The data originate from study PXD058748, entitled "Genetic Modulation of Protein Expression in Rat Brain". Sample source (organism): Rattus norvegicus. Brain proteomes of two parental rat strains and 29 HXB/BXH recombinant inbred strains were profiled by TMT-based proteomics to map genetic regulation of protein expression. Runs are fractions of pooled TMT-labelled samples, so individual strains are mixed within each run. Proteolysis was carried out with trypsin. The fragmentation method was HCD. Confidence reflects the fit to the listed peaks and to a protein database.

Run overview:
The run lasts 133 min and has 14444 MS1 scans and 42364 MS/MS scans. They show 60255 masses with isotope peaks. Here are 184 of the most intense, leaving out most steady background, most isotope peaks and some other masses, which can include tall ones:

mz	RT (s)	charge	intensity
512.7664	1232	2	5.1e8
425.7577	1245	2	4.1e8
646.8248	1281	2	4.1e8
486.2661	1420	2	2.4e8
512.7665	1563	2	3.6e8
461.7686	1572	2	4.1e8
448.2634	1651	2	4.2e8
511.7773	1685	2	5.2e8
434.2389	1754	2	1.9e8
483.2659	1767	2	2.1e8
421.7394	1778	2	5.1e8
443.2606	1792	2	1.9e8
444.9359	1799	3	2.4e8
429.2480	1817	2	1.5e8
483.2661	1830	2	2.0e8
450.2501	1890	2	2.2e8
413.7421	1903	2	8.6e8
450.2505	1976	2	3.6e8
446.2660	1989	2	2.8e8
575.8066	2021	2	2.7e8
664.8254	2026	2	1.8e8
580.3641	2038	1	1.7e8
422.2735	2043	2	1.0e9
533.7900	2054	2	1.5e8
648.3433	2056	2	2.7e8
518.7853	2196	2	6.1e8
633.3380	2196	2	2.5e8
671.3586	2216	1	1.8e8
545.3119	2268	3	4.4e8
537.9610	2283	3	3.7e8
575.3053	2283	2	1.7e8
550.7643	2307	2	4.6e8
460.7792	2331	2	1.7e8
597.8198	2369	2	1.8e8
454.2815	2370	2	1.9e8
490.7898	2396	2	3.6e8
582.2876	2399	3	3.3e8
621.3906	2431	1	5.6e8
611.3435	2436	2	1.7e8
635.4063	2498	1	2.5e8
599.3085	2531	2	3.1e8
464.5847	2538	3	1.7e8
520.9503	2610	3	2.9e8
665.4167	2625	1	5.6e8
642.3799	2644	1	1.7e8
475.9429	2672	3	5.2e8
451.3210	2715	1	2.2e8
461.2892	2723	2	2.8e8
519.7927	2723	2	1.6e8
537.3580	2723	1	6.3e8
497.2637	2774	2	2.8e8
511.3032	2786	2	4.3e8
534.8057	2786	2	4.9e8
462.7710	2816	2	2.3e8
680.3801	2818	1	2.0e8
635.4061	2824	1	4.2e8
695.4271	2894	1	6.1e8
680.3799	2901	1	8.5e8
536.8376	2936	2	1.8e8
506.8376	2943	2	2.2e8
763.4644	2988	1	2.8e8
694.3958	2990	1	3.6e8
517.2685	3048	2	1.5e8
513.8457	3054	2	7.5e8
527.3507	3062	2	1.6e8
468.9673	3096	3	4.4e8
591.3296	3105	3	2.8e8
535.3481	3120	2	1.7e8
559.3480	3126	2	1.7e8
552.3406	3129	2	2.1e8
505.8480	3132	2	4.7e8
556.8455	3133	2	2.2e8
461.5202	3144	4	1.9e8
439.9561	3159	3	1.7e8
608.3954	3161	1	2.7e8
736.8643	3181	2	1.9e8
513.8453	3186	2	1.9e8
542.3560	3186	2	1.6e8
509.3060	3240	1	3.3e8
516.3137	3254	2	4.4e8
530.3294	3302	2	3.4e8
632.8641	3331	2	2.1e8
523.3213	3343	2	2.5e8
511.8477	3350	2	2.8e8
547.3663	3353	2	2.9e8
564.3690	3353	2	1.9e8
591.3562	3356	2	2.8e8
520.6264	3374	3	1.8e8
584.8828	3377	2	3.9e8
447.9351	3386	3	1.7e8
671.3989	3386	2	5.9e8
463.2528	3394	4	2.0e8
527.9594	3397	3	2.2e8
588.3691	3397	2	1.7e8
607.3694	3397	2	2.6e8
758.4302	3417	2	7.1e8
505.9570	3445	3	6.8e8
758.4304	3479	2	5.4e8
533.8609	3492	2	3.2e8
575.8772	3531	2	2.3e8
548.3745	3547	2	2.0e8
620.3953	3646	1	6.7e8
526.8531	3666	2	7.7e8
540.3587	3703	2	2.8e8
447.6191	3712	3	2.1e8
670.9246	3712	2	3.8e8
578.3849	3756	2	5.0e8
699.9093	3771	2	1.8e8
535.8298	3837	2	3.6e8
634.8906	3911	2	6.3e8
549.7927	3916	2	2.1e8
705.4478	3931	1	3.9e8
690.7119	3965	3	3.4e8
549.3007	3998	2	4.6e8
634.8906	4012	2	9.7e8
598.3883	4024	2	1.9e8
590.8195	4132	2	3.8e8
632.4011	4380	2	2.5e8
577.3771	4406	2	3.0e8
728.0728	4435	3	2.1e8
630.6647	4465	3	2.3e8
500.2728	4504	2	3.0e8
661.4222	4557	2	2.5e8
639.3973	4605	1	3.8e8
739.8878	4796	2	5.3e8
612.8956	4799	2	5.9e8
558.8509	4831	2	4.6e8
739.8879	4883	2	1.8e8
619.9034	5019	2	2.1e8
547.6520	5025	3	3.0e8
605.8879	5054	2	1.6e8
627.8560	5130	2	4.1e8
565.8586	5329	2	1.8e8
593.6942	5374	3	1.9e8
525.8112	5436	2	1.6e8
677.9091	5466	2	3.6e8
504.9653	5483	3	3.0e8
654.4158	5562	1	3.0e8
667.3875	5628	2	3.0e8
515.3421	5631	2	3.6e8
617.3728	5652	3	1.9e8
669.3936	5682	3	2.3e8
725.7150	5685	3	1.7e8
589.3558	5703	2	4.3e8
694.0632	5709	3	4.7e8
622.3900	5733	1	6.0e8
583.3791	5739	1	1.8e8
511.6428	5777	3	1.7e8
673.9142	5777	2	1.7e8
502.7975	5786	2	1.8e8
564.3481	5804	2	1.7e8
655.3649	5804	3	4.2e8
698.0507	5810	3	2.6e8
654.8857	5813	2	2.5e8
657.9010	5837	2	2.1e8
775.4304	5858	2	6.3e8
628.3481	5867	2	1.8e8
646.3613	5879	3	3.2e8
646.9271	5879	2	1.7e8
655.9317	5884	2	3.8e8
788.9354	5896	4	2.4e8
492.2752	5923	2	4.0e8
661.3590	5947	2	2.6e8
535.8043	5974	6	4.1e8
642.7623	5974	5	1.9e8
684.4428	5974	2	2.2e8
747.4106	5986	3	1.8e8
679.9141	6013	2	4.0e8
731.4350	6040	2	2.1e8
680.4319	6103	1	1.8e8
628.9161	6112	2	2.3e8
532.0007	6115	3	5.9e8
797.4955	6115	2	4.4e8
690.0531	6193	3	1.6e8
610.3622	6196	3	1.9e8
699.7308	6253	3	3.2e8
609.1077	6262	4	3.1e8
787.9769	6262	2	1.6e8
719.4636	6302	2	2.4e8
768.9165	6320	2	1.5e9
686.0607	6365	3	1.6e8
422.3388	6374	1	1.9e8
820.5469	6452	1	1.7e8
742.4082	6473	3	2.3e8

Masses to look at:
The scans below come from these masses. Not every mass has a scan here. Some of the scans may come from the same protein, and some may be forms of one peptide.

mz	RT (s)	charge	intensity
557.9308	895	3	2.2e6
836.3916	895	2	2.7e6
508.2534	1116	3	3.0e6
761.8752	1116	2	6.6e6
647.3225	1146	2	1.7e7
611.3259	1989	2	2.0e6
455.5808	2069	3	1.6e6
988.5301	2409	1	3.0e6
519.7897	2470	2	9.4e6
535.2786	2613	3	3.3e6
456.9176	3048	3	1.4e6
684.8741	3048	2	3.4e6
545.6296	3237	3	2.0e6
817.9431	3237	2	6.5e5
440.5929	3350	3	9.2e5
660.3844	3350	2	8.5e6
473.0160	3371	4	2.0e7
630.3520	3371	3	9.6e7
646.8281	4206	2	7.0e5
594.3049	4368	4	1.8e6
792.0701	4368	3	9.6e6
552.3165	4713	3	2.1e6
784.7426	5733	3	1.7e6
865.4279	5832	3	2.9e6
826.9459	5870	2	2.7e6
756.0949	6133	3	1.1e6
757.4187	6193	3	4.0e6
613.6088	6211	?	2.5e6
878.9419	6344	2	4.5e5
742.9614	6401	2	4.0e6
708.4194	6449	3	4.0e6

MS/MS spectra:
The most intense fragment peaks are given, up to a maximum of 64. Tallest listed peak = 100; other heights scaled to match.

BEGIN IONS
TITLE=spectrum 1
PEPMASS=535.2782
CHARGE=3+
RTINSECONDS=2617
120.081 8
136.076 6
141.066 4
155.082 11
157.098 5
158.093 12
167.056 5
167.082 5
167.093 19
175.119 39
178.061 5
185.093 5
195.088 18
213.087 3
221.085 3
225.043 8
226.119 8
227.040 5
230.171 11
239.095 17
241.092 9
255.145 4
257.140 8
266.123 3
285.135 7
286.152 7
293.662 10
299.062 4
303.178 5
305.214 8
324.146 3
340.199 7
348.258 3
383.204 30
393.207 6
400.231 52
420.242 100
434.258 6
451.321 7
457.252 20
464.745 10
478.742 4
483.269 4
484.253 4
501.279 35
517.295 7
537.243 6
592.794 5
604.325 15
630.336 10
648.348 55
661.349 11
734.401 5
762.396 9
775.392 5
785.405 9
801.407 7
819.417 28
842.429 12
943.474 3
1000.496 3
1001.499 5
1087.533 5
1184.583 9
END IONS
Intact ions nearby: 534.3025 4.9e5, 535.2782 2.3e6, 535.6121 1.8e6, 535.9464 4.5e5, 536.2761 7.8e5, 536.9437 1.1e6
Explained peaks:
175.12: y1 +R
303.18: y3 +GA
400.23: y4 +P
501.28: y5 +T
648.35: y6 +F
785.41: y7 +H
393.21: y7^2
842.43: y8 +G
943.47: y9 +T
1000.50: y10 +G
1087.53: y11 +S
1184.58: y12 +P
592.79: y12^2
420.24: b1 +[+304.2071]-D
517.30: b2 +P
604.33: b3 +S
661.35: b4 +G
762.40: b5 +T
819.42: b6 +G
478.74: b7^2 +H
158.09: y1-17
286.15: y3-17
383.20: y4-17
483.27: y5-18
484.25: y5-17
630.34: y6-18
801.41: b6-18
734.40: a5
155.08: int PG
157.10: int PS-28
167.08: int PS-18
167.09: int GH-28
185.09: int PS
195.09: int GH
226.12: int PGA
257.14: int HF-28
285.14: int HF
537.24: int PSGTGH
120.08: imm F
305.21: cleaved tag
Suggested sequence: [+304.2071]-DPSGTGHFTPGAR (99%)
Source protein: Glycogen synthase kinase-3 beta (Gsk3b, A0A0G2JSH4)

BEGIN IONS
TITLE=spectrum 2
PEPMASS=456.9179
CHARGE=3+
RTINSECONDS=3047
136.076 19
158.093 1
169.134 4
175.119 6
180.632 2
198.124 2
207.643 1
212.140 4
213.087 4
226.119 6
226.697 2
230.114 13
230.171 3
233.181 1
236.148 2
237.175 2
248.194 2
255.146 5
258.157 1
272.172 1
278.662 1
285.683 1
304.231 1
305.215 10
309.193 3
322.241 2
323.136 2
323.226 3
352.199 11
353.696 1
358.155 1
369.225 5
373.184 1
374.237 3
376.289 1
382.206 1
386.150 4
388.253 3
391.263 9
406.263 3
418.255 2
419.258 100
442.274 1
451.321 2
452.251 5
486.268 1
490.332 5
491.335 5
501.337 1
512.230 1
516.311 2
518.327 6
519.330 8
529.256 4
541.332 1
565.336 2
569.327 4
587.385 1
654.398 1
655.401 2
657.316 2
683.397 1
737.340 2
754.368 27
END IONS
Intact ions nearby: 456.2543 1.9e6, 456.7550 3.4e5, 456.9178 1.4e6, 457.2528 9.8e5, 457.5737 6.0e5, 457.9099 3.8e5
Explained peaks:
175.12: y1 +R
272.17: y2 +P
369.23: y3 +P
529.26: y4 +C[+57.0215]
657.32: y5 +Q
754.37: y6 +P
419.26: b1 +[+304.2071]-N
516.31: b2 +P
158.09: y1-17
255.15: y2-17
352.20: y3-17
512.23: y4-17
737.34: y6-17
391.26: a1
587.39: a3
198.12: int PQ-28
226.12: int PQ
386.15: int PQC[+57.0215]
305.22: cleaved tag
Suggested sequence: [+304.2071]-NPVPQC[+57.0215]PPR (99%)
Source protein: Ryanodine receptor 2 (Ryr2, B0LPN4)

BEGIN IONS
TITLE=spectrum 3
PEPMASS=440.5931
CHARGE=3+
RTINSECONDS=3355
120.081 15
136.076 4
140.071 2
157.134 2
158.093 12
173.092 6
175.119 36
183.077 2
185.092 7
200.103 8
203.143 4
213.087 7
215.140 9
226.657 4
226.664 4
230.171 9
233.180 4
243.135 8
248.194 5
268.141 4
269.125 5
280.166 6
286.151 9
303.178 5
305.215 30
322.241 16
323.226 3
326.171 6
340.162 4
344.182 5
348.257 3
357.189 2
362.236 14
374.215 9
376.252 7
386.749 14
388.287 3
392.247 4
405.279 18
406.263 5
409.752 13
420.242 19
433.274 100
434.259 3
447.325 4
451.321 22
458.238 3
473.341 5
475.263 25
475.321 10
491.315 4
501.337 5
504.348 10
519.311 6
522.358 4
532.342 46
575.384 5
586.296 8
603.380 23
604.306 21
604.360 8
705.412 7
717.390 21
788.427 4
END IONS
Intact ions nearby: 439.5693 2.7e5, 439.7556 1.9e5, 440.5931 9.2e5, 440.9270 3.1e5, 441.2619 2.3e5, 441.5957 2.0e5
Explained peaks:
175.12: y1 +R
303.18: y2 +Q
475.26: y4 +AT
604.31: y5 +E
717.39: y6 +L
788.43: y7 +A
433.27: b1 +[+304.2071]-Q
532.34: b2 +V
603.38: b3 +A
158.09: y1-17
286.15: y2-17
458.24: y4-17
586.30: y5-18
405.28: a1
504.35: a2
575.38: a3
173.09: int AT
215.14: int LE-28
243.14: int LE
305.22: cleaved tag
Suggested sequence: [+304.2071]-QVALEATQR (90%); else [+304.2071]-QVALETAQR (10%)
The peaks leave doubt about the order of one residue pair.
Source protein: Calcium-binding and coiled-coil domain-containing protein 2 (A0ABK0L586)

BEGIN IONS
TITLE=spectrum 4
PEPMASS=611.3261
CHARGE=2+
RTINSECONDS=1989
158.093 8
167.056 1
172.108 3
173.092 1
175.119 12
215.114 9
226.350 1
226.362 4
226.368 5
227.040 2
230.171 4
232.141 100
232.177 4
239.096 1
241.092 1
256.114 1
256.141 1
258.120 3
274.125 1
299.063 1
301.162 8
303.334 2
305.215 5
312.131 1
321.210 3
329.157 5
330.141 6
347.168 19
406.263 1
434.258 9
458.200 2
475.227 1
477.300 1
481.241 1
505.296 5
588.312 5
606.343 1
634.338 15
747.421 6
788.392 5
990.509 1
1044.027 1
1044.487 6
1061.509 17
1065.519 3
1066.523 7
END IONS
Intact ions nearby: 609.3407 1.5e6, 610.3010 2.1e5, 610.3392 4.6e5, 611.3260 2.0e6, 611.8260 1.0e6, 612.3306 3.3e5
Explained peaks:
175.12: y1 +R
232.14: y2 +G
347.17: y3 +D
475.23: y4 +Q
588.31: y5 +I
788.39: y7 +AE
434.26: b1 +[+304.2071]-E
505.30: b2 +A
634.34: b3 +E
747.42: b4 +I
990.51: b6 +QD
158.09: y1-17
215.11: y2-17
329.16: y3-18
330.14: y3-17
458.20: y4-17
406.26: a1
477.30: a2
606.34: a3
305.22: cleaved tag
Suggested sequence: [+304.2071]-EAEIQDGR (99%)
Source protein: Periaxin (Prx, Q63425)

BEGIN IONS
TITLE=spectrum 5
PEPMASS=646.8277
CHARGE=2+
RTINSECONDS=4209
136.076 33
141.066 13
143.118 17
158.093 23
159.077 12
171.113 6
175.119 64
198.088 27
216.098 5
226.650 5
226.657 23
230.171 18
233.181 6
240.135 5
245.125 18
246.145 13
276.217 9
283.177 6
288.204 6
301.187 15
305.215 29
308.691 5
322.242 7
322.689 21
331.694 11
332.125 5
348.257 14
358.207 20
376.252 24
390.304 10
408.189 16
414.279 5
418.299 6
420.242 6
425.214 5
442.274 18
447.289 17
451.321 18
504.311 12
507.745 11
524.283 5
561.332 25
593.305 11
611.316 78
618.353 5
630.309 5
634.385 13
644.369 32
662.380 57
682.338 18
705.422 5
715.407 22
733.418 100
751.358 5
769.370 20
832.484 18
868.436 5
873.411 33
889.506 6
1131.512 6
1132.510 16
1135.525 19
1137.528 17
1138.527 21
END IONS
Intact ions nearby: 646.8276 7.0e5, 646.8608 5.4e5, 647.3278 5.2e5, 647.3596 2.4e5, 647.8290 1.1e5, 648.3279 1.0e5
Explained peaks:
175.12: y1 +R
425.21: y3 +YS
524.28: y4 +V
611.32: y5 +S
873.41: y7 +FD
420.24: b1 +[+304.2071]-D
682.34: b3 +FD
769.37: b4 +S
868.44: b5 +V
158.09: y1-17
245.13: y2-17
408.19: y3-17
593.31: y5-18
751.36: b4-18
136.08: imm Y
305.22: cleaved tag
Suggested sequence: [+304.2071]-DFDSVYSR (98%)
Source protein: Small G protein signaling modulator 3 (Sgsm3, Q6P6R7)

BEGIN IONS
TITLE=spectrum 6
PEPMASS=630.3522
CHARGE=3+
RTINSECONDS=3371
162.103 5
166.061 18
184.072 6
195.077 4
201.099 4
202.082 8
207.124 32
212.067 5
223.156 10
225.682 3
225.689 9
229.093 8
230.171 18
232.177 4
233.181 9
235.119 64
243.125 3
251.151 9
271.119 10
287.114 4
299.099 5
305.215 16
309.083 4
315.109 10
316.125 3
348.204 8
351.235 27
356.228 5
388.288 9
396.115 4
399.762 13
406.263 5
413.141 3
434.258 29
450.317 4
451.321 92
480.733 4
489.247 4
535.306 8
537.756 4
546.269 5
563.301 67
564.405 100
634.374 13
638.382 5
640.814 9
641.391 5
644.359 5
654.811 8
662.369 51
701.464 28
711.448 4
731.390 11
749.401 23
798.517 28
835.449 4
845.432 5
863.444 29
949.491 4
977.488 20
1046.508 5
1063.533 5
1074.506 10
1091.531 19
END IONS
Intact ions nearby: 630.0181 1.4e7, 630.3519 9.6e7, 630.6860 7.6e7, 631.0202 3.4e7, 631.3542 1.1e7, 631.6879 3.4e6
Explained peaks:
451.32: y1 +K[+304.2071]
564.41: y2 +L
701.46: y3 +H
351.24: y3^2
798.52: y4 +P
399.76: y4^2
434.26: b1 +[+304.2071]-E
563.30: b2 +E
662.37: b3 +V
749.40: b4 +S
863.44: b5 +N
977.49: b6 +N
1091.53: b7 +N
644.36: b3-18
731.39: b4-18
845.43: b5-18
1074.51: b7-17
654.81: b9-17^2
406.26: a1
535.31: a2
634.37: a3
835.45: a5
949.49: a6
1063.53: a7
184.07: int SN-18
201.10: int NN-28
202.08: int SN
207.12: int PH-28
223.16: int HL-28
229.09: int NN
235.12: int PH
251.15: int HL
316.13: int SNN
348.20: int PHL
305.22: cleaved tag
Suggested sequence: [+304.2071]-EEVSNNNPHLK[+304.2071] (99%)
Source protein: GrpE protein homolog 1, mitochondrial (Grpel1, P97576)

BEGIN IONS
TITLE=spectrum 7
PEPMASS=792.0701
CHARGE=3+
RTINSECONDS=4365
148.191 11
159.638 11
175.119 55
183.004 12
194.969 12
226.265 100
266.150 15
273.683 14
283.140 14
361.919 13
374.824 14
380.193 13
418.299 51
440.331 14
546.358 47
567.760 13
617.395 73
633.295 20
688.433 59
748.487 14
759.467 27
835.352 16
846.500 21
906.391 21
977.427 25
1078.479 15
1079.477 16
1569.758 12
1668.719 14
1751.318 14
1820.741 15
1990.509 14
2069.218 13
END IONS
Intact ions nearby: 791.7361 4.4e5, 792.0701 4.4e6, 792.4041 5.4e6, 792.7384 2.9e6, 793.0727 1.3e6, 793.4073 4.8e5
Explained peaks:
175.12: y1 +R
633.30: y6
835.35: y8 +SD
906.39: y9 +A
977.43: y10 +A
1078.48: y11 +T
418.30: b1 +[+304.2071]-I
546.36: b2 +Q
617.40: b3 +A
688.43: b4 +A
759.47: b5 +A
846.50: b6 +S
266.15: int PPA
283.14: int PAN
380.19: int PPAN
1079.48: y11 iso1
Suggested sequence: [+304.2071]-IQAAASPPANATAASDTNAGDR (99%)
Source protein: Glycogen synthase kinase-3 beta (Gsk3b, A0A0G2JSH4)

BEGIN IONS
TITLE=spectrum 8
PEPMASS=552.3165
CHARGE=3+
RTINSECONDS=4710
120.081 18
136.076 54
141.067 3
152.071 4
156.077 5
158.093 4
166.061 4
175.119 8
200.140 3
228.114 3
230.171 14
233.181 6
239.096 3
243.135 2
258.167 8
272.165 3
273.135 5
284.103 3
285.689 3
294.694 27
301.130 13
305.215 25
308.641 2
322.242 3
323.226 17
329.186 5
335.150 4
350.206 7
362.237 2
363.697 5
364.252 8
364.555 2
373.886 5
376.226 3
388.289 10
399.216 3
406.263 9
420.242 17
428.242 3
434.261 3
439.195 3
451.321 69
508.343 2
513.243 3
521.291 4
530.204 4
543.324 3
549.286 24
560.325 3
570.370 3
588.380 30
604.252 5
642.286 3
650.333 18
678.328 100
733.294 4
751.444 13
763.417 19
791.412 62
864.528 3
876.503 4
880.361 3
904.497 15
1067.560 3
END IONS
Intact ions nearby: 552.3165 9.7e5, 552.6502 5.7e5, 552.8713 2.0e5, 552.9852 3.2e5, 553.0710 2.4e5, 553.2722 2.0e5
Explained peaks:
451.32: y1 +K[+304.2071]
588.38: y2 +H
294.69: y2^2
751.44: y3 +Y
376.23: y3^2
864.53: y4 +I
420.24: b1 +[+304.2071]-D
549.29: b2 +E
678.33: b3 +E
791.41: b4 +L
904.50: b5 +I
1067.56: b6 +Y
570.37: y2-18
521.29: a2
650.33: a3
763.42: a4
876.50: a5
243.14: int EL
273.14: int YH-28
301.13: int YH
136.08: imm Y
305.22: cleaved tag
Suggested sequence: [+304.2071]-DEELIYHK[+304.2071] (99%)
Source protein: Endothelin-converting enzyme 1 (Ece1, P42893)

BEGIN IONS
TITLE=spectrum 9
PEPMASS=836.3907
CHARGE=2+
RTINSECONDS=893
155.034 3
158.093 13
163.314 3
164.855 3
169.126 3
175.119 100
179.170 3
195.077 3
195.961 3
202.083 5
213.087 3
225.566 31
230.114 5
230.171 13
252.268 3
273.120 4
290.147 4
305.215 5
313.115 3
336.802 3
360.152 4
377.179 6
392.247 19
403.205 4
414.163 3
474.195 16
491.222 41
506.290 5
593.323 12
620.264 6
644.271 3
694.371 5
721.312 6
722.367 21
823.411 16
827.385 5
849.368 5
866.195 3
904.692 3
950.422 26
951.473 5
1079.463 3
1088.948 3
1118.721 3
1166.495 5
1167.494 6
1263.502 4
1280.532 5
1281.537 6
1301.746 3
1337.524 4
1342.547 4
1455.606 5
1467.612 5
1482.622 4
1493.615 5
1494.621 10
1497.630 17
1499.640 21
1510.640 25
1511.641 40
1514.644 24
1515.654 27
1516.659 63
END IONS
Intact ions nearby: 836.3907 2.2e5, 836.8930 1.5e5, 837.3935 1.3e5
Explained peaks:
175.12: y1 +R
290.15: y2 +D
377.18: y3 +S
491.22: y4 +N
620.26: y5 +E
721.31: y6 +T
849.37: y7 +Q
950.42: y8 +T
1079.46: y9 +E
1166.50: y10 +S
1280.53: y11 +N
392.25: b1 +[+304.2071]-S
506.29: b2 +N
593.32: b3 +S
722.37: b4 +E
823.41: b5 +T
951.47: b6 +Q
158.09: y1-17
273.12: y2-17
360.15: y3-17
474.20: y4-17
1263.50: y11-17
694.37: a4
827.39: precursor-18^2
202.08: int NS
230.11: int TQ
305.22: cleaved tag
1167.49: y10 iso1
1281.54: y11 iso1
Suggested sequence: [+304.2071]-SNSETQTENSDR (99%)
Source protein: inositol-1,4-bisphosphate 1-phosphatase (Inpp1, A0ABK0LV86)

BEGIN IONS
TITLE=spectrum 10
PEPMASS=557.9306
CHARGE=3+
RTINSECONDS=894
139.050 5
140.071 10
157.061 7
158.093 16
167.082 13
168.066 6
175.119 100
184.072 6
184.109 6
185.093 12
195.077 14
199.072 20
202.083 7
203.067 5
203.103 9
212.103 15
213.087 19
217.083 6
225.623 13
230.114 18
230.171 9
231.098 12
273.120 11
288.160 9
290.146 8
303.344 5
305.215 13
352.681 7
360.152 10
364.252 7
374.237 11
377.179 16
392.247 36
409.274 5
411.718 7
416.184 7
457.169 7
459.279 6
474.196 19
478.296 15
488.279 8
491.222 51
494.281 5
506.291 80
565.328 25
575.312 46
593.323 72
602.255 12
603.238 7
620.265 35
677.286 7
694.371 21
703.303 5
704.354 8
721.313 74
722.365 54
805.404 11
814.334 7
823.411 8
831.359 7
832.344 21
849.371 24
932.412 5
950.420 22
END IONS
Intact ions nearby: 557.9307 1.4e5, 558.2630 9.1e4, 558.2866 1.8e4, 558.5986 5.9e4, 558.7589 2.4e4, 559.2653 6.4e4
The same neutral mass as scan 9, in a different charge state and at about the same time. Recurring here: scan 9's y1, y2, y3, y4, y5, y6, y7 and y8.
Explained peaks:
175.12: y1 +R
290.15: y2 +D
377.18: y3 +S
491.22: y4 +N
620.27: y5 +E
721.31: y6 +T
849.37: y7 +Q
950.42: y8 +T
392.25: b1 +[+304.2071]-S
506.29: b2 +N
593.32: b3 +S
722.37: b4 +E
823.41: b5 +T
158.09: y1-17
273.12: y2-17
360.15: y3-17
474.20: y4-17
602.26: y5-18
603.24: y5-17
703.30: y6-18
831.36: y7-18
832.34: y7-17
416.18: y7-18^2
932.41: y8-18
488.28: b2-18
575.31: b3-18
704.35: b4-18
805.40: b5-18
364.25: a1
478.30: a2
565.33: a3
694.37: a4
184.07: int NS-18
199.07: int SE-18
202.08: int NS
203.07: int SD
203.10: int ET-28
212.10: int TQ-18
213.09: int ET-18
217.08: int SE
230.11: int TQ
231.10: int ET
305.22: cleaved tag
Suggested sequence: [+304.2071]-SNSETQTENSDR (99%)
Source protein: inositol-1,4-bisphosphate 1-phosphatase (Inpp1, A0ABK0LV86)

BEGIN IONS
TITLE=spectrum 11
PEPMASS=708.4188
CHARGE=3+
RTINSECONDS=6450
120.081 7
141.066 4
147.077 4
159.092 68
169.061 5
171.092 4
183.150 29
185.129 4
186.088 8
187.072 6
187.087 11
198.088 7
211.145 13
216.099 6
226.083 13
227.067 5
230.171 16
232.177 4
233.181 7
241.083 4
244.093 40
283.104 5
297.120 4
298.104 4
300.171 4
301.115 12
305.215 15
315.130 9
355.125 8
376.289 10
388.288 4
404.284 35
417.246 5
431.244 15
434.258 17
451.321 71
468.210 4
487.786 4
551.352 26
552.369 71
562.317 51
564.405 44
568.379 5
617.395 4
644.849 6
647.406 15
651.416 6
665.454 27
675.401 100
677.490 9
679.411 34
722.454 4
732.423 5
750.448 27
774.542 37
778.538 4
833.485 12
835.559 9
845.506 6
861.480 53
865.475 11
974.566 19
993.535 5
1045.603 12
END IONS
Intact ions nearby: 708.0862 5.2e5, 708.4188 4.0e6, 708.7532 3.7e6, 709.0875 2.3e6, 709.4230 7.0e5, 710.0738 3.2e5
Explained peaks:
451.32: y1 +K[+304.2071]
552.37: y2 +T
665.45: y3 +I
778.54: y4 +L
835.56: y5 +G
845.51: y12^2
434.26: b1 +[+304.2071]-E
562.32: b2 +Q
675.40: b3 +L
861.48: b4 +W
974.57: b5 +L
1045.60: b6 +A
647.41: a3
833.49: a4
169.06: int EG-18
185.13: int LA
186.09: int AN
187.07: int EG
216.10: int NE-28
226.08: int NE-18
244.09: int NE
283.10: int NEG-18
297.12: int ANE-18
300.17: int LW
301.12: int NEG
315.13: int ANE
159.09: imm W
305.22: cleaved tag
Suggested sequence: [+304.2071]-EQLWLANEGLITK[+304.2071] (99%)
Source protein: IQ motif containing GTPase activating protein 1 (Iqgap1, A0A8I6AJK7)

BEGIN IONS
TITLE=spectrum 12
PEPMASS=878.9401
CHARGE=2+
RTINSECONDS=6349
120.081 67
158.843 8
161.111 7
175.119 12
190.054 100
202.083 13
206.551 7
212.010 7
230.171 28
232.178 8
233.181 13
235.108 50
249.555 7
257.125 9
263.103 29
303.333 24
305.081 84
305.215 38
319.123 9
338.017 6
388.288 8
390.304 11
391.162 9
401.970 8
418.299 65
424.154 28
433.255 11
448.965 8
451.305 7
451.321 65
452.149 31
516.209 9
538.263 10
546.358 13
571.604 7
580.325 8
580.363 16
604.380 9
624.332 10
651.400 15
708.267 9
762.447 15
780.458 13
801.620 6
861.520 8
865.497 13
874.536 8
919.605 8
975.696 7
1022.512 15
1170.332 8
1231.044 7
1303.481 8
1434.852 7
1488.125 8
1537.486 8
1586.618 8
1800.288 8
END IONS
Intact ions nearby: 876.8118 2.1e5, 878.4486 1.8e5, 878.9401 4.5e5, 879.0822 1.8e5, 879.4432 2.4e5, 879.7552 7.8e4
Explained peaks:
451.32: y1 +K[+304.2071]
580.36: y2 +E
651.40: y3 +A
865.50: y5 +DV
190.05: b1 +[+42.0106]-M[+15.9949]
305.08: b2 +D
452.15: b3 +F
708.27: b5 +QQ
516.21: b4-64
424.15: a3
235.11: int DF-28
257.13: int QQ
263.10: int DF
391.16: int DFQ
120.08: imm F
305.22: cleaved tag
Suggested sequence: [+42.0106]-M[+15.9949]DFQQLADVAEK[+304.2071] (99%)
Source protein: Maturin (Mturn, Q5XI20)

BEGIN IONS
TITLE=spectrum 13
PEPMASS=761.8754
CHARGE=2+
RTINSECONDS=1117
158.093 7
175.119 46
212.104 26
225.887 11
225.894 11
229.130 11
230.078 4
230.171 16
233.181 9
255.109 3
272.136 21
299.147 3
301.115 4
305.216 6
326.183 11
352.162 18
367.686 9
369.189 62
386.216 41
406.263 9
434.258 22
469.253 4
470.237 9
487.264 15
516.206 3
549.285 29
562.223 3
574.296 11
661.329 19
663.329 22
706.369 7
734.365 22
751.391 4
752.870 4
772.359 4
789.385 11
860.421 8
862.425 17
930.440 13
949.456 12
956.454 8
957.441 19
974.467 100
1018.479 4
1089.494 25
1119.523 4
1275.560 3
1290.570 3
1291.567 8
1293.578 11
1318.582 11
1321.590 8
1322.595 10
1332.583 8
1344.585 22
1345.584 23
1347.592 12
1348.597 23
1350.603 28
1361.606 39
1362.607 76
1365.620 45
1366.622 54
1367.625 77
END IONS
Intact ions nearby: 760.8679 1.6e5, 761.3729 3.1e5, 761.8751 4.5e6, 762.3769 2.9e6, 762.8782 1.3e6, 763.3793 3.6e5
Explained peaks:
175.12: y1 +R
386.22: y3 +PN
487.26: y4 +T
574.30: y5 +S
661.33: y6 +S
789.39: y7 +Q
860.42: y8 +A
974.47: y9 +N
1089.49: y10 +D
434.26: b1 +[+304.2071]-E
549.29: b2 +D
663.33: b3 +N
734.37: b4 +A
862.43: b5 +Q
949.46: b6 +S
158.09: y1-17
272.14: y2-17
369.19: y3-17
469.25: y4-18
470.24: y4-17
772.36: y7-17
956.45: y9-18
957.44: y9-17
1018.48: b7-18
1119.52: b8-18
406.26: a1
706.37: a4
752.87: precursor-18^2
212.10: int PN
230.08: int DN
301.12: int DNA
305.22: cleaved tag
Suggested sequence: [+304.2071]-EDNAQSSTPNR (99%)
Source protein: Calmodulin-regulated spectrin-associated protein 2 (Camsap2, D4AEC2)

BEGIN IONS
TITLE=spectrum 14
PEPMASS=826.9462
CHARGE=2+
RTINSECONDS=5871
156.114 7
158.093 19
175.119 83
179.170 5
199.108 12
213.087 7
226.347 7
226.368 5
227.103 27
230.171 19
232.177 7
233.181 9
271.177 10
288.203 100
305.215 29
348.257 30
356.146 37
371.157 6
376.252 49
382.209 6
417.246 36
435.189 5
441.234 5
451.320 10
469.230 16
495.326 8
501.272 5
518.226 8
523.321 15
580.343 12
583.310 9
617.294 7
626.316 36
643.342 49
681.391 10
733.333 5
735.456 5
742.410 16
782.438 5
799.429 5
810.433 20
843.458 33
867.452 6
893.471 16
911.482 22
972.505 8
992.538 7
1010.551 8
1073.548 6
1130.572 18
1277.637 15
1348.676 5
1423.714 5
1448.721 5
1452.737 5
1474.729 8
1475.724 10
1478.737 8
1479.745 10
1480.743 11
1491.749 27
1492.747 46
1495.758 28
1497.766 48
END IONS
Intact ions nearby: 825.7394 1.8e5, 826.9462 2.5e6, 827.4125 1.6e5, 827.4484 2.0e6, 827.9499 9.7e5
Explained peaks:
175.12: y1 +R
288.20: y2 +L
417.25: y3 +E
643.34: y5 +PE
742.41: y6 +V
843.46: y7 +T
972.51: y8 +E
1073.55: y9 +T
1130.57: y10 +G
1277.64: y11 +F
376.25: b1 +[+304.2071]-A
523.32: b2 +F
580.34: b3 +G
681.39: b4 +T
810.43: b5 +E
911.48: b6 +T
1010.55: b7 +V
158.09: y1-17
271.18: y2-17
626.32: y5-17
893.47: b6-18
992.54: b7-18
348.26: a1
495.33: a2
782.44: a5
199.11: int PE-28
227.10: int PE
356.15: int PEE
435.19: int FGTE
469.23: int PEEL
305.22: cleaved tag
Suggested sequence: [+304.2071]-AFGTETVPEELR (99%)
Source protein: Calmodulin-regulated spectrin-associated protein 2 (Camsap2, D4AEC2)

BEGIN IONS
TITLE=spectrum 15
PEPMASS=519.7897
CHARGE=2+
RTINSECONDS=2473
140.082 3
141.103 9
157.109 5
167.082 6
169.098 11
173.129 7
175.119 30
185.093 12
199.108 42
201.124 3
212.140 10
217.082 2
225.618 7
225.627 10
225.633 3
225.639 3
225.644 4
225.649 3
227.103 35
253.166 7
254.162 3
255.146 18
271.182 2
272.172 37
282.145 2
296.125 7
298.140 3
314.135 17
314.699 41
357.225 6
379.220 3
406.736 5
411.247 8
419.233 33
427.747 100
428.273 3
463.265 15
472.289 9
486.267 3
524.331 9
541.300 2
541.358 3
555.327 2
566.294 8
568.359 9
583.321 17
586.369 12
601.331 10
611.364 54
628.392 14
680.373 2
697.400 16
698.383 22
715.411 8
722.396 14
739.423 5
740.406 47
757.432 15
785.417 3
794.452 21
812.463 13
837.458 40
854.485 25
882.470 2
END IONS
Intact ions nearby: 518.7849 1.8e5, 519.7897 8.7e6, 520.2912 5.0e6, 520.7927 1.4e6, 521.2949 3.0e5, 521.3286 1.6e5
Explained peaks:
175.12: y1 +R
272.17: y2 +P
428.27: y3 +R
541.36: y4 +L
271.18: y4^2
628.39: y5 +S
314.70: y5^2
757.43: y6 +E
379.22: y6^2
854.49: y7 +P
427.75: y7^2
463.27: y8^2 +A
185.09: b2 +[+42.0106]-AA
282.15: b3 +P
157.11: y1-18
254.16: y2-18
255.15: y2-17
411.25: y3-17
524.33: y4-17
611.36: y5-17
739.42: y6-18
740.41: y6-17
837.46: y7-17
419.23: y7-17^2
167.08: b2-18
141.10: int AP-28
169.10: int AP
173.13: int SL-28
199.11: int PE-28
201.12: int SL
217.08: int ES
227.10: int PE
296.13: int PES-18
298.14: int APE
314.14: int PES
357.23: int SLR
486.27: int ESLR
583.32: int PESLR
680.37: int PESLRP
Suggested sequence: [+42.0106]-AAPESLRPR (99%)
Source protein: Na(+)/H(+) exchange regulatory cofactor NHE-RF2 (Nherf2, Q920G2)

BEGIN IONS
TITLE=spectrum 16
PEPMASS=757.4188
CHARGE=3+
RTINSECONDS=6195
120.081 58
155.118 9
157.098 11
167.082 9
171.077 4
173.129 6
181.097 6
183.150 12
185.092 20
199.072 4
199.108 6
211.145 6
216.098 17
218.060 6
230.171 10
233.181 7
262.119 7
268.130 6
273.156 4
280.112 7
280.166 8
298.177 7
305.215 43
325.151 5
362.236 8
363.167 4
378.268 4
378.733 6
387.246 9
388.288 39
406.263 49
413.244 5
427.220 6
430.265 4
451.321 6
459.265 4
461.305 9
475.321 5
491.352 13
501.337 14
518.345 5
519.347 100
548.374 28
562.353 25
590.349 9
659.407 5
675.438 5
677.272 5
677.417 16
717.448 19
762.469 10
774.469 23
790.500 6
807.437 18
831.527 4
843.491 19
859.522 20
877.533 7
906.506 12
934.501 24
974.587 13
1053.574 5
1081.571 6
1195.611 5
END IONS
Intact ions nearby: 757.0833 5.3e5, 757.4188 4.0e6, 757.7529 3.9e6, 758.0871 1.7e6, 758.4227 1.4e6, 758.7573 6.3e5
Explained peaks:
548.37: y2 +K[+304.2071]P
677.42: y3 +E
790.50: y4 +I
877.53: y5 +S
974.59: y6 +P
406.26: b1 +[+304.2071]-T
519.35: b2 +L
717.45: b4 +PT
774.47: b5 +G
934.50: b6 +C[+57.0215]
1081.57: b7 +F
1195.61: b8 +N
659.41: y3-18
859.52: y5-18
430.27: y5-18^2
501.34: b2-18
378.27: a1
491.35: a2
906.51: a6
1053.57: a7
157.10: int PS-28
167.08: int PS-18
181.10: int PT-18
183.15: int LP-28
185.09: int PS
199.11: int PT
211.15: int LP
216.10: int NT
218.06: int GC[+57.0215]
262.12: int FN
280.17: int PSI-18
298.18: int PSI
363.17: int FNT
427.22: int PSIE
562.35: int EK[+304.2071]
675.44: int IEK[+304.2071]
677.27: int PTGC[+57.0215]FN
762.47: int SIEK[+304.2071]
120.08: imm F
305.22: cleaved tag
Suggested sequence: [+304.2071]-TLPTGC[+57.0215]FNTPSIEK[+304.2071]P (99%)
Source protein: Laminin subunit gamma-1 (Lamc1, F1MAA7)

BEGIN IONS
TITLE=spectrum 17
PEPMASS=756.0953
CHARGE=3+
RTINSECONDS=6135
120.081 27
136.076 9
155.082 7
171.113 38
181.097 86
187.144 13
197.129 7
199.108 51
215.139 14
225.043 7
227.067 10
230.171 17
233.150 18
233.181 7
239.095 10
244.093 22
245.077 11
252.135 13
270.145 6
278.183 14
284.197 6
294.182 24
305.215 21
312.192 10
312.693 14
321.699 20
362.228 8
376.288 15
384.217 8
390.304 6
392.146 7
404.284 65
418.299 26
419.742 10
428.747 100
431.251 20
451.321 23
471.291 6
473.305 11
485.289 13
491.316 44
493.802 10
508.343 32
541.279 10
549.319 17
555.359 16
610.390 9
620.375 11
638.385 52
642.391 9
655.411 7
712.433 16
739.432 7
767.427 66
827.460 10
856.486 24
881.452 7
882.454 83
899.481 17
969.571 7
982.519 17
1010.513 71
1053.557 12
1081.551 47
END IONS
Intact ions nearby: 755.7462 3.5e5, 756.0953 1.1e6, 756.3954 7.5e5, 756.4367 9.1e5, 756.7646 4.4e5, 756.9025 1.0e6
Explained peaks:
451.32: y1 +K[+304.2071]
508.34: y2 +G
655.41: y3 +F
712.43: y4 +G
827.46: y5 +D
418.30: b1 +[+304.2071]-I
555.36: b2 +H
278.18: b2^2
642.39: b3 +S
321.70: b3^2
856.49: b5 +VD
428.75: b5^2
969.57: b6 +L
485.29: b6^2
549.32: b7^2 +Q
491.32: y2-17
638.39: y3-17
312.69: b3-18^2
362.23: b4-18^2
419.74: b5-18^2
899.48: b15-18^2
390.30: a1
120.08: imm F
305.22: cleaved tag
Suggested sequence: [+304.2071]-IHSVDLQATGLDGFGK[+304.2071] (99%)
Source protein: Acyl-CoA dehydrogenase family, member 10 (Acad10, A0ABZ3NNP8)

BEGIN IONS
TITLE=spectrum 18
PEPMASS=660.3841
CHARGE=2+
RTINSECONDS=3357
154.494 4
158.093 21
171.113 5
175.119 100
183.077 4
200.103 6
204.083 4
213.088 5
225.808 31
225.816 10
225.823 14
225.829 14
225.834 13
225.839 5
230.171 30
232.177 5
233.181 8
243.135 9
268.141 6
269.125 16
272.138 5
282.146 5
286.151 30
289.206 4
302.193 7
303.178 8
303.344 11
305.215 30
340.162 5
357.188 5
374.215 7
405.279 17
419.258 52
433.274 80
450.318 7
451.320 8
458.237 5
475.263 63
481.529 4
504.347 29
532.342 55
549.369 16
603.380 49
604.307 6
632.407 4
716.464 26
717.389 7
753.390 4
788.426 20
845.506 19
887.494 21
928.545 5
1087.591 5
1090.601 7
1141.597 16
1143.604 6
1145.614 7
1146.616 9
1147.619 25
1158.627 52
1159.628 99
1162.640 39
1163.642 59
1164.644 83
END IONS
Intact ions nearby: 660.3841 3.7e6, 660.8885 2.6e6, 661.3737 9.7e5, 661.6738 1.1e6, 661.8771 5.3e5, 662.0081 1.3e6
Same neutral mass as scan 3, at another charge and at about the same time. Shared peaks include scan 3's b2, b3, y1, y2, y4, y5, y6 and y7.
Explained peaks:
175.12: y1 +R
303.18: y2 +Q
475.26: y4 +AT
604.31: y5 +E
717.39: y6 +L
788.43: y7 +A
887.49: y8 +V
433.27: b1 +[+304.2071]-Q
532.34: b2 +V
603.38: b3 +A
716.46: b4 +L
845.51: b5 +E
158.09: y1-17
286.15: y2-17
458.24: y4-17
405.28: a1
504.35: a2
171.11: int VA
243.14: int LE
305.22: cleaved tag
Suggested sequence: [+304.2071]-QVALEATQR (85%); else [+304.2071]-QVALETAQR (15%)
The peaks leave doubt about the order of one residue pair.
Source protein: Calcium-binding and coiled-coil domain-containing protein 2 (A0ABK0L586)

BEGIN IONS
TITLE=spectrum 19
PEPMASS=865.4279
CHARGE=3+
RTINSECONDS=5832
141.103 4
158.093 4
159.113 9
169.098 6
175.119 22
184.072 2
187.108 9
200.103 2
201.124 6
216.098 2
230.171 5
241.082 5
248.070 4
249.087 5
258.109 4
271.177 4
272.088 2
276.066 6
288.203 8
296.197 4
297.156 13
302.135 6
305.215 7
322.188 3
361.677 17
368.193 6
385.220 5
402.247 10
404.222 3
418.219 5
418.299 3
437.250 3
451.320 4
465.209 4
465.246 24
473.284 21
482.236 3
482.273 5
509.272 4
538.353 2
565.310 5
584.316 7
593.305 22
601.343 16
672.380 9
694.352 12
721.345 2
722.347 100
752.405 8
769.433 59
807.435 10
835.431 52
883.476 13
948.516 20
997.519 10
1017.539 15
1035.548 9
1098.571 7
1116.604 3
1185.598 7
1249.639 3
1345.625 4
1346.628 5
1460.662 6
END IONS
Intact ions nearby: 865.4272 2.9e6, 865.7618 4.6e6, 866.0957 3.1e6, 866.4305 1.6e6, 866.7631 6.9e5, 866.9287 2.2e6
Explained peaks:
175.12: y1 +R
288.20: y2 +L
402.25: y3 +N
473.28: y4 +A
601.34: y5 +Q
672.38: y6 +A
769.43: y7 +P
385.22: y7^2
883.48: y8 +N
997.52: y9 +N
1098.57: y10 +T
1185.60: y11 +S
1345.63: y12 +C[+57.0215]
1460.66: y13 +D
465.25: b1 +[+304.2071]-C[+57.0215]
593.31: b2 +Q
722.35: b3 +E
835.43: b4 +I
948.52: b5 +L
1035.55: b6 +S
1249.64: b8 +VD
158.09: y1-17
271.18: y2-17
584.32: y5-17
752.41: y7-17
1017.54: b6-18
1116.60: b7-18
437.25: a1
565.31: a2
694.35: a3
807.44: a4
141.10: int PA-28
159.11: int SV-28
169.10: int PA
187.11: int SV
200.10: int AQ
201.12: int LS
216.10: int TN
248.07: int C[+57.0215]S
258.11: int QE
276.07: int DC[+57.0215]
297.16: int PAQ
302.14: int SVD
368.19: int PAQA
482.24: int PAQAN
305.22: cleaved tag
1346.63: y12 iso1
Suggested sequence: [+304.2071]-C[+57.0215]QEILSVDC[+57.0215]STNNPAQANLR (99%)
Source protein: Clusterin (Clu, P05371)

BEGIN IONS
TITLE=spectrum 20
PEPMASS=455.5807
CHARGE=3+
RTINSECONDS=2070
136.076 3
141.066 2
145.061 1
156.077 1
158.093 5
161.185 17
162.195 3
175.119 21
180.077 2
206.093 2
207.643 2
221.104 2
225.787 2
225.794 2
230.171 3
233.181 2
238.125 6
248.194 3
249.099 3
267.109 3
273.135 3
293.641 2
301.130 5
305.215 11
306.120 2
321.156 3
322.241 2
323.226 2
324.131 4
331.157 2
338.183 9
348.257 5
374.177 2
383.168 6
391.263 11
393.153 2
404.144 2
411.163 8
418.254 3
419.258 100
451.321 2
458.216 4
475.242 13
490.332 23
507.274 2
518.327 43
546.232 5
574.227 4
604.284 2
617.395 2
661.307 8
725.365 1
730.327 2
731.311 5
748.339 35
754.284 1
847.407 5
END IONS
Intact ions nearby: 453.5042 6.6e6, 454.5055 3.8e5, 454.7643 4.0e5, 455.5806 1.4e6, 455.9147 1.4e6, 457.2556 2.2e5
Explained peaks:
175.12: y1 +R
338.18: y2 +Y
475.24: y3 +H
238.13: y3^2
604.28: y4 +E
661.31: y5 +G
331.16: y5^2
748.34: y6 +S
847.41: y7 +V
419.26: b1 +[+304.2071]-N
518.33: b2 +V
617.40: b3 +V
158.09: y1-17
321.16: y2-17
458.22: y3-17
293.64: y4-18^2
730.33: y6-18
731.31: y6-17
391.26: a1
490.33: a2
145.06: int SG
249.10: int EH-18
267.11: int EH
273.14: int HY-28
301.13: int HY
306.12: int GEH-18
324.13: int GEH
411.16: int SGEH
136.08: imm Y
305.22: cleaved tag
Suggested sequence: [+304.2071]-NVVSGEHYR (99%)
Source protein: Transmembrane protein 259 (Tmem259, F1LPC5)

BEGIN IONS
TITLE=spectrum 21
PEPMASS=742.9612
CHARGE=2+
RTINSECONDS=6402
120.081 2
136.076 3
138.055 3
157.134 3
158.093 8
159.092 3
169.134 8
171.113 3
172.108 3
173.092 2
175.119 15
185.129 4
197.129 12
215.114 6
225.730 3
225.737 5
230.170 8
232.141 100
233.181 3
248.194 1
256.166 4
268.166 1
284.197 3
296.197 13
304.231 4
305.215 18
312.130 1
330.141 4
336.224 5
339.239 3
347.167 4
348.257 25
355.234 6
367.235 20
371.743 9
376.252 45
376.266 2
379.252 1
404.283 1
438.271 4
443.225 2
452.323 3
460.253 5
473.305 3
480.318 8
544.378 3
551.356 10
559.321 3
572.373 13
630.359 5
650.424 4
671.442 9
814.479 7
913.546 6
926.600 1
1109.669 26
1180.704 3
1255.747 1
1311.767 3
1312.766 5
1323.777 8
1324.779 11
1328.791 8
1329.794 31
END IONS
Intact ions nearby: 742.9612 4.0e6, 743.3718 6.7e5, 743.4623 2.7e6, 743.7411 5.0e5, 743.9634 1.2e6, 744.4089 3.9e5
Explained peaks:
175.12: y1 +R
232.14: y2 +G
347.17: y3 +D
460.25: y4 +L
559.32: y5 +V
630.36: y6 +A
814.48: y8 +AI
913.55: y9 +V
1109.67: y11 +PV
376.25: b1 +[+304.2071]-A
473.31: b2 +P
572.37: b3 +V
671.44: b4 +V
926.60: b7 +AIA
158.09: y1-17
215.11: y2-17
330.14: y3-17
443.23: y4-17
348.26: a1
544.38: a3
157.13: int AI-28
169.13: int PV-28
171.11: int VA
185.13: int AI
197.13: int PV
256.17: int AIA
284.20: int VAI
296.20: int PVV
355.23: int VAIA
367.24: int PVVA
480.32: int PVVAI
551.36: int PVVAIA
305.22: cleaved tag
Suggested sequence: [+304.2071]-APVVAIAVLDGR (99%)
Source protein: Lethal(2) giant larvae protein homolog 1 (Llgl1, Q8K4K5)

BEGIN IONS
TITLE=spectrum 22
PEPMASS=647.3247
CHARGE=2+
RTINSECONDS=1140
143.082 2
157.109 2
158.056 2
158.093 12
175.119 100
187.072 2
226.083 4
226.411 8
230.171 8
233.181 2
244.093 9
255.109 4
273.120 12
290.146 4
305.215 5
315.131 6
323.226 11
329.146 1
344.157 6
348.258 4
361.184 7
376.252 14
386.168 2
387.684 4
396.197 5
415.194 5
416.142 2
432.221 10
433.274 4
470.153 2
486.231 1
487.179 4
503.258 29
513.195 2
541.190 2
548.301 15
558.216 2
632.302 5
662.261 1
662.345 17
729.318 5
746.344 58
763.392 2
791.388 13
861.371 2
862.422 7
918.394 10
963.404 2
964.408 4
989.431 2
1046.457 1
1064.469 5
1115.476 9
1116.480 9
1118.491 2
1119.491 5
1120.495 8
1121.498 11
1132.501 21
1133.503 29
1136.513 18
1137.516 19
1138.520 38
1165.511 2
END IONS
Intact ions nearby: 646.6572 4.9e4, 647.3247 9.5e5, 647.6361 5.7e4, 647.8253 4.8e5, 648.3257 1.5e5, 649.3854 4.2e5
Explained peaks:
175.12: y1 +R
290.15: y2 +D
361.18: y3 +A
432.22: y4 +A
503.26: y5 +A
632.30: y6 +E
746.34: y7 +N
861.37: y8 +D
918.39: y9 +G
376.25: b1 +[+304.2071]-A
433.27: b2 +G
548.30: b3 +D
662.35: b4 +N
791.39: b5 +E
862.42: b6 +A
157.11: y1-18
158.09: y1-17
273.12: y2-17
344.16: y3-17
415.19: y4-17
486.23: y5-17
729.32: y7-17
348.26: a1
763.39: a5
143.08: int AA
187.07: int AD
226.08: int NE-18
244.09: int NE
315.13: int NEA
329.15: int AAAD
386.17: int NEAA
416.14: int GDNE
305.22: cleaved tag
Suggested sequence: [+304.2071]-AGDNEAAADR (99%)
Source protein: Contactin-2 (Cntn2, P22063)

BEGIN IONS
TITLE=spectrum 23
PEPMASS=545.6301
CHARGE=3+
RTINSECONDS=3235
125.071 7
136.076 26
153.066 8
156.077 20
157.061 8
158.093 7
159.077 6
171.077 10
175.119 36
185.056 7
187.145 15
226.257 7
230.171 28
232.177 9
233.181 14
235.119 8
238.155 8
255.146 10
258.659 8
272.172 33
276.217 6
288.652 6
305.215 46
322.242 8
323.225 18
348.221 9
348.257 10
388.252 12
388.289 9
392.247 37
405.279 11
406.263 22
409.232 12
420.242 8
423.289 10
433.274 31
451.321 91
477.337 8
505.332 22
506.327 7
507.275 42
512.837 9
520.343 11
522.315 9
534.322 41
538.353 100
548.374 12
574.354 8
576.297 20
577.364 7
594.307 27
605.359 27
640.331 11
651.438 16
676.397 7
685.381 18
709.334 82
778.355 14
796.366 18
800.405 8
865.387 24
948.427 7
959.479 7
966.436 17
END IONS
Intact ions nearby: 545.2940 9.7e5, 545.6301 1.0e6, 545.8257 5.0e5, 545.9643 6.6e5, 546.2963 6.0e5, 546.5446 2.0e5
Explained peaks:
451.32: y1 +K[+304.2071]
538.35: y2 +S
651.44: y3 +L
392.25: b1 +[+304.2071]-S
507.28: b2 +D
594.31: b3 +S
709.33: b4 +D
796.37: b5 +S
520.34: y2-18
576.30: b3-18
778.36: b5-18
865.39: b6-18
966.44: b7-18
305.22: cleaved tag
Suggested sequence: [+304.2071]-SDSDSSTLSK[+304.2071] (99%)
Source protein: WW and C2 domain containing 1 (Wwc1, A0ABK0L144)

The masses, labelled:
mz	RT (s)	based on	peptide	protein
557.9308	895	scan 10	[+304.2071]-SNSETQTENSDR	Inpp1
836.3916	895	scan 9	[+304.2071]-SNSETQTENSDR	Inpp1
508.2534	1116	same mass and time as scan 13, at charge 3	[+304.2071]-EDNAQSSTPNR	Camsap2
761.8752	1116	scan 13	[+304.2071]-EDNAQSSTPNR	Camsap2
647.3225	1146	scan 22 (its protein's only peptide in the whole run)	[+304.2071]-AGDNEAAADR	Cntn2 (rests on one peptide)
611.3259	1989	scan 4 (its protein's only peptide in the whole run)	[+304.2071]-EAEIQDGR	Prx (rests on one peptide)
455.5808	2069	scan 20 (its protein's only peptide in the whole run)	[+304.2071]-NVVSGEHYR	Tmem259 (rests on one peptide)
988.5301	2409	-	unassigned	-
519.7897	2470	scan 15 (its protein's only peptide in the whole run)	[+42.0106]-AAPESLRPR	Nherf2 (rests on one peptide)
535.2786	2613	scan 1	[+304.2071]-DPSGTGHFTPGAR	Gsk3b
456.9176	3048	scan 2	[+304.2071]-NPVPQC[+57.0215]PPR	Ryr2
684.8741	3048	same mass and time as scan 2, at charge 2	[+304.2071]-NPVPQC[+57.0215]PPR	Ryr2
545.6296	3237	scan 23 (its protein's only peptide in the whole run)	[+304.2071]-SDSDSSTLSK[+304.2071]	Wwc1 (rests on one peptide)
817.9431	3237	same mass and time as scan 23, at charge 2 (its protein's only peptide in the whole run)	[+304.2071]-SDSDSSTLSK[+304.2071]	Wwc1 (rests on one peptide)
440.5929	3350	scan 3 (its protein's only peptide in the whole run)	[+304.2071]-QVALEATQR	Calcium-binding and coiled-coil domain-containing protein 2 (A0ABK0L586) (rests on one peptide)
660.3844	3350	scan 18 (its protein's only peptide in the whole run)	[+304.2071]-QVALEATQR	Calcium-binding and coiled-coil domain-containing protein 2 (A0ABK0L586) (rests on one peptide)
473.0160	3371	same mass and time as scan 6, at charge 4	[+304.2071]-EEVSNNNPHLK[+304.2071]	Grpel1
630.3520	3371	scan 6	[+304.2071]-EEVSNNNPHLK[+304.2071]	Grpel1
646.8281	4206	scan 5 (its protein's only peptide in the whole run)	[+304.2071]-DFDSVYSR	Sgsm3 (rests on one peptide)
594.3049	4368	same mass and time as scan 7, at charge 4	[+304.2071]-IQAAASPPANATAASDTNAGDR	Gsk3b
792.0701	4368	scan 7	[+304.2071]-IQAAASPPANATAASDTNAGDR	Gsk3b
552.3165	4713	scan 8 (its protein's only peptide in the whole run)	[+304.2071]-DEELIYHK[+304.2071]	Ece1 (rests on one peptide)
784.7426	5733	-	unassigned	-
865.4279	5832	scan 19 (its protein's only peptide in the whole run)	[+304.2071]-C[+57.0215]QEILSVDC[+57.0215]STNNPAQANLR	Clu (rests on one peptide)
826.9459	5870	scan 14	[+304.2071]-AFGTETVPEELR	Camsap2
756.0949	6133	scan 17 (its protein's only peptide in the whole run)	[+304.2071]-IHSVDLQATGLDGFGK[+304.2071]	Acad10 (rests on one peptide)
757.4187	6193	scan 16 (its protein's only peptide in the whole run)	[+304.2071]-TLPTGC[+57.0215]FNTPSIEK[+304.2071]P	Lamc1 (rests on one peptide)
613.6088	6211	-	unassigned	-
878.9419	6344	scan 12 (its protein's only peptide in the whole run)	[+42.0106]-M[+15.9949]DFQQLADVAEK[+304.2071]	Mturn (rests on one peptide)
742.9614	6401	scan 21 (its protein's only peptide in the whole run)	[+304.2071]-APVVAIAVLDGR	Llgl1 (rests on one peptide)
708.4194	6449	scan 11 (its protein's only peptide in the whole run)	[+304.2071]-EQLWLANEGLITK[+304.2071]	Iqgap1 (rests on one peptide)

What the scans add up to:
- Scans 1 and 7: 2 peptides of Glycogen synthase kinase-3 beta (Gsk3b, A0A0G2JSH4). These scans cover residues 304-316 and 397-418 of its 433 residues.
- Scans 13 and 14: 2 peptides of Calmodulin-regulated spectrin-associated protein 2 (Camsap2, D4AEC2). These scans cover residues 43-54 and 433-443 of its 1470 residues.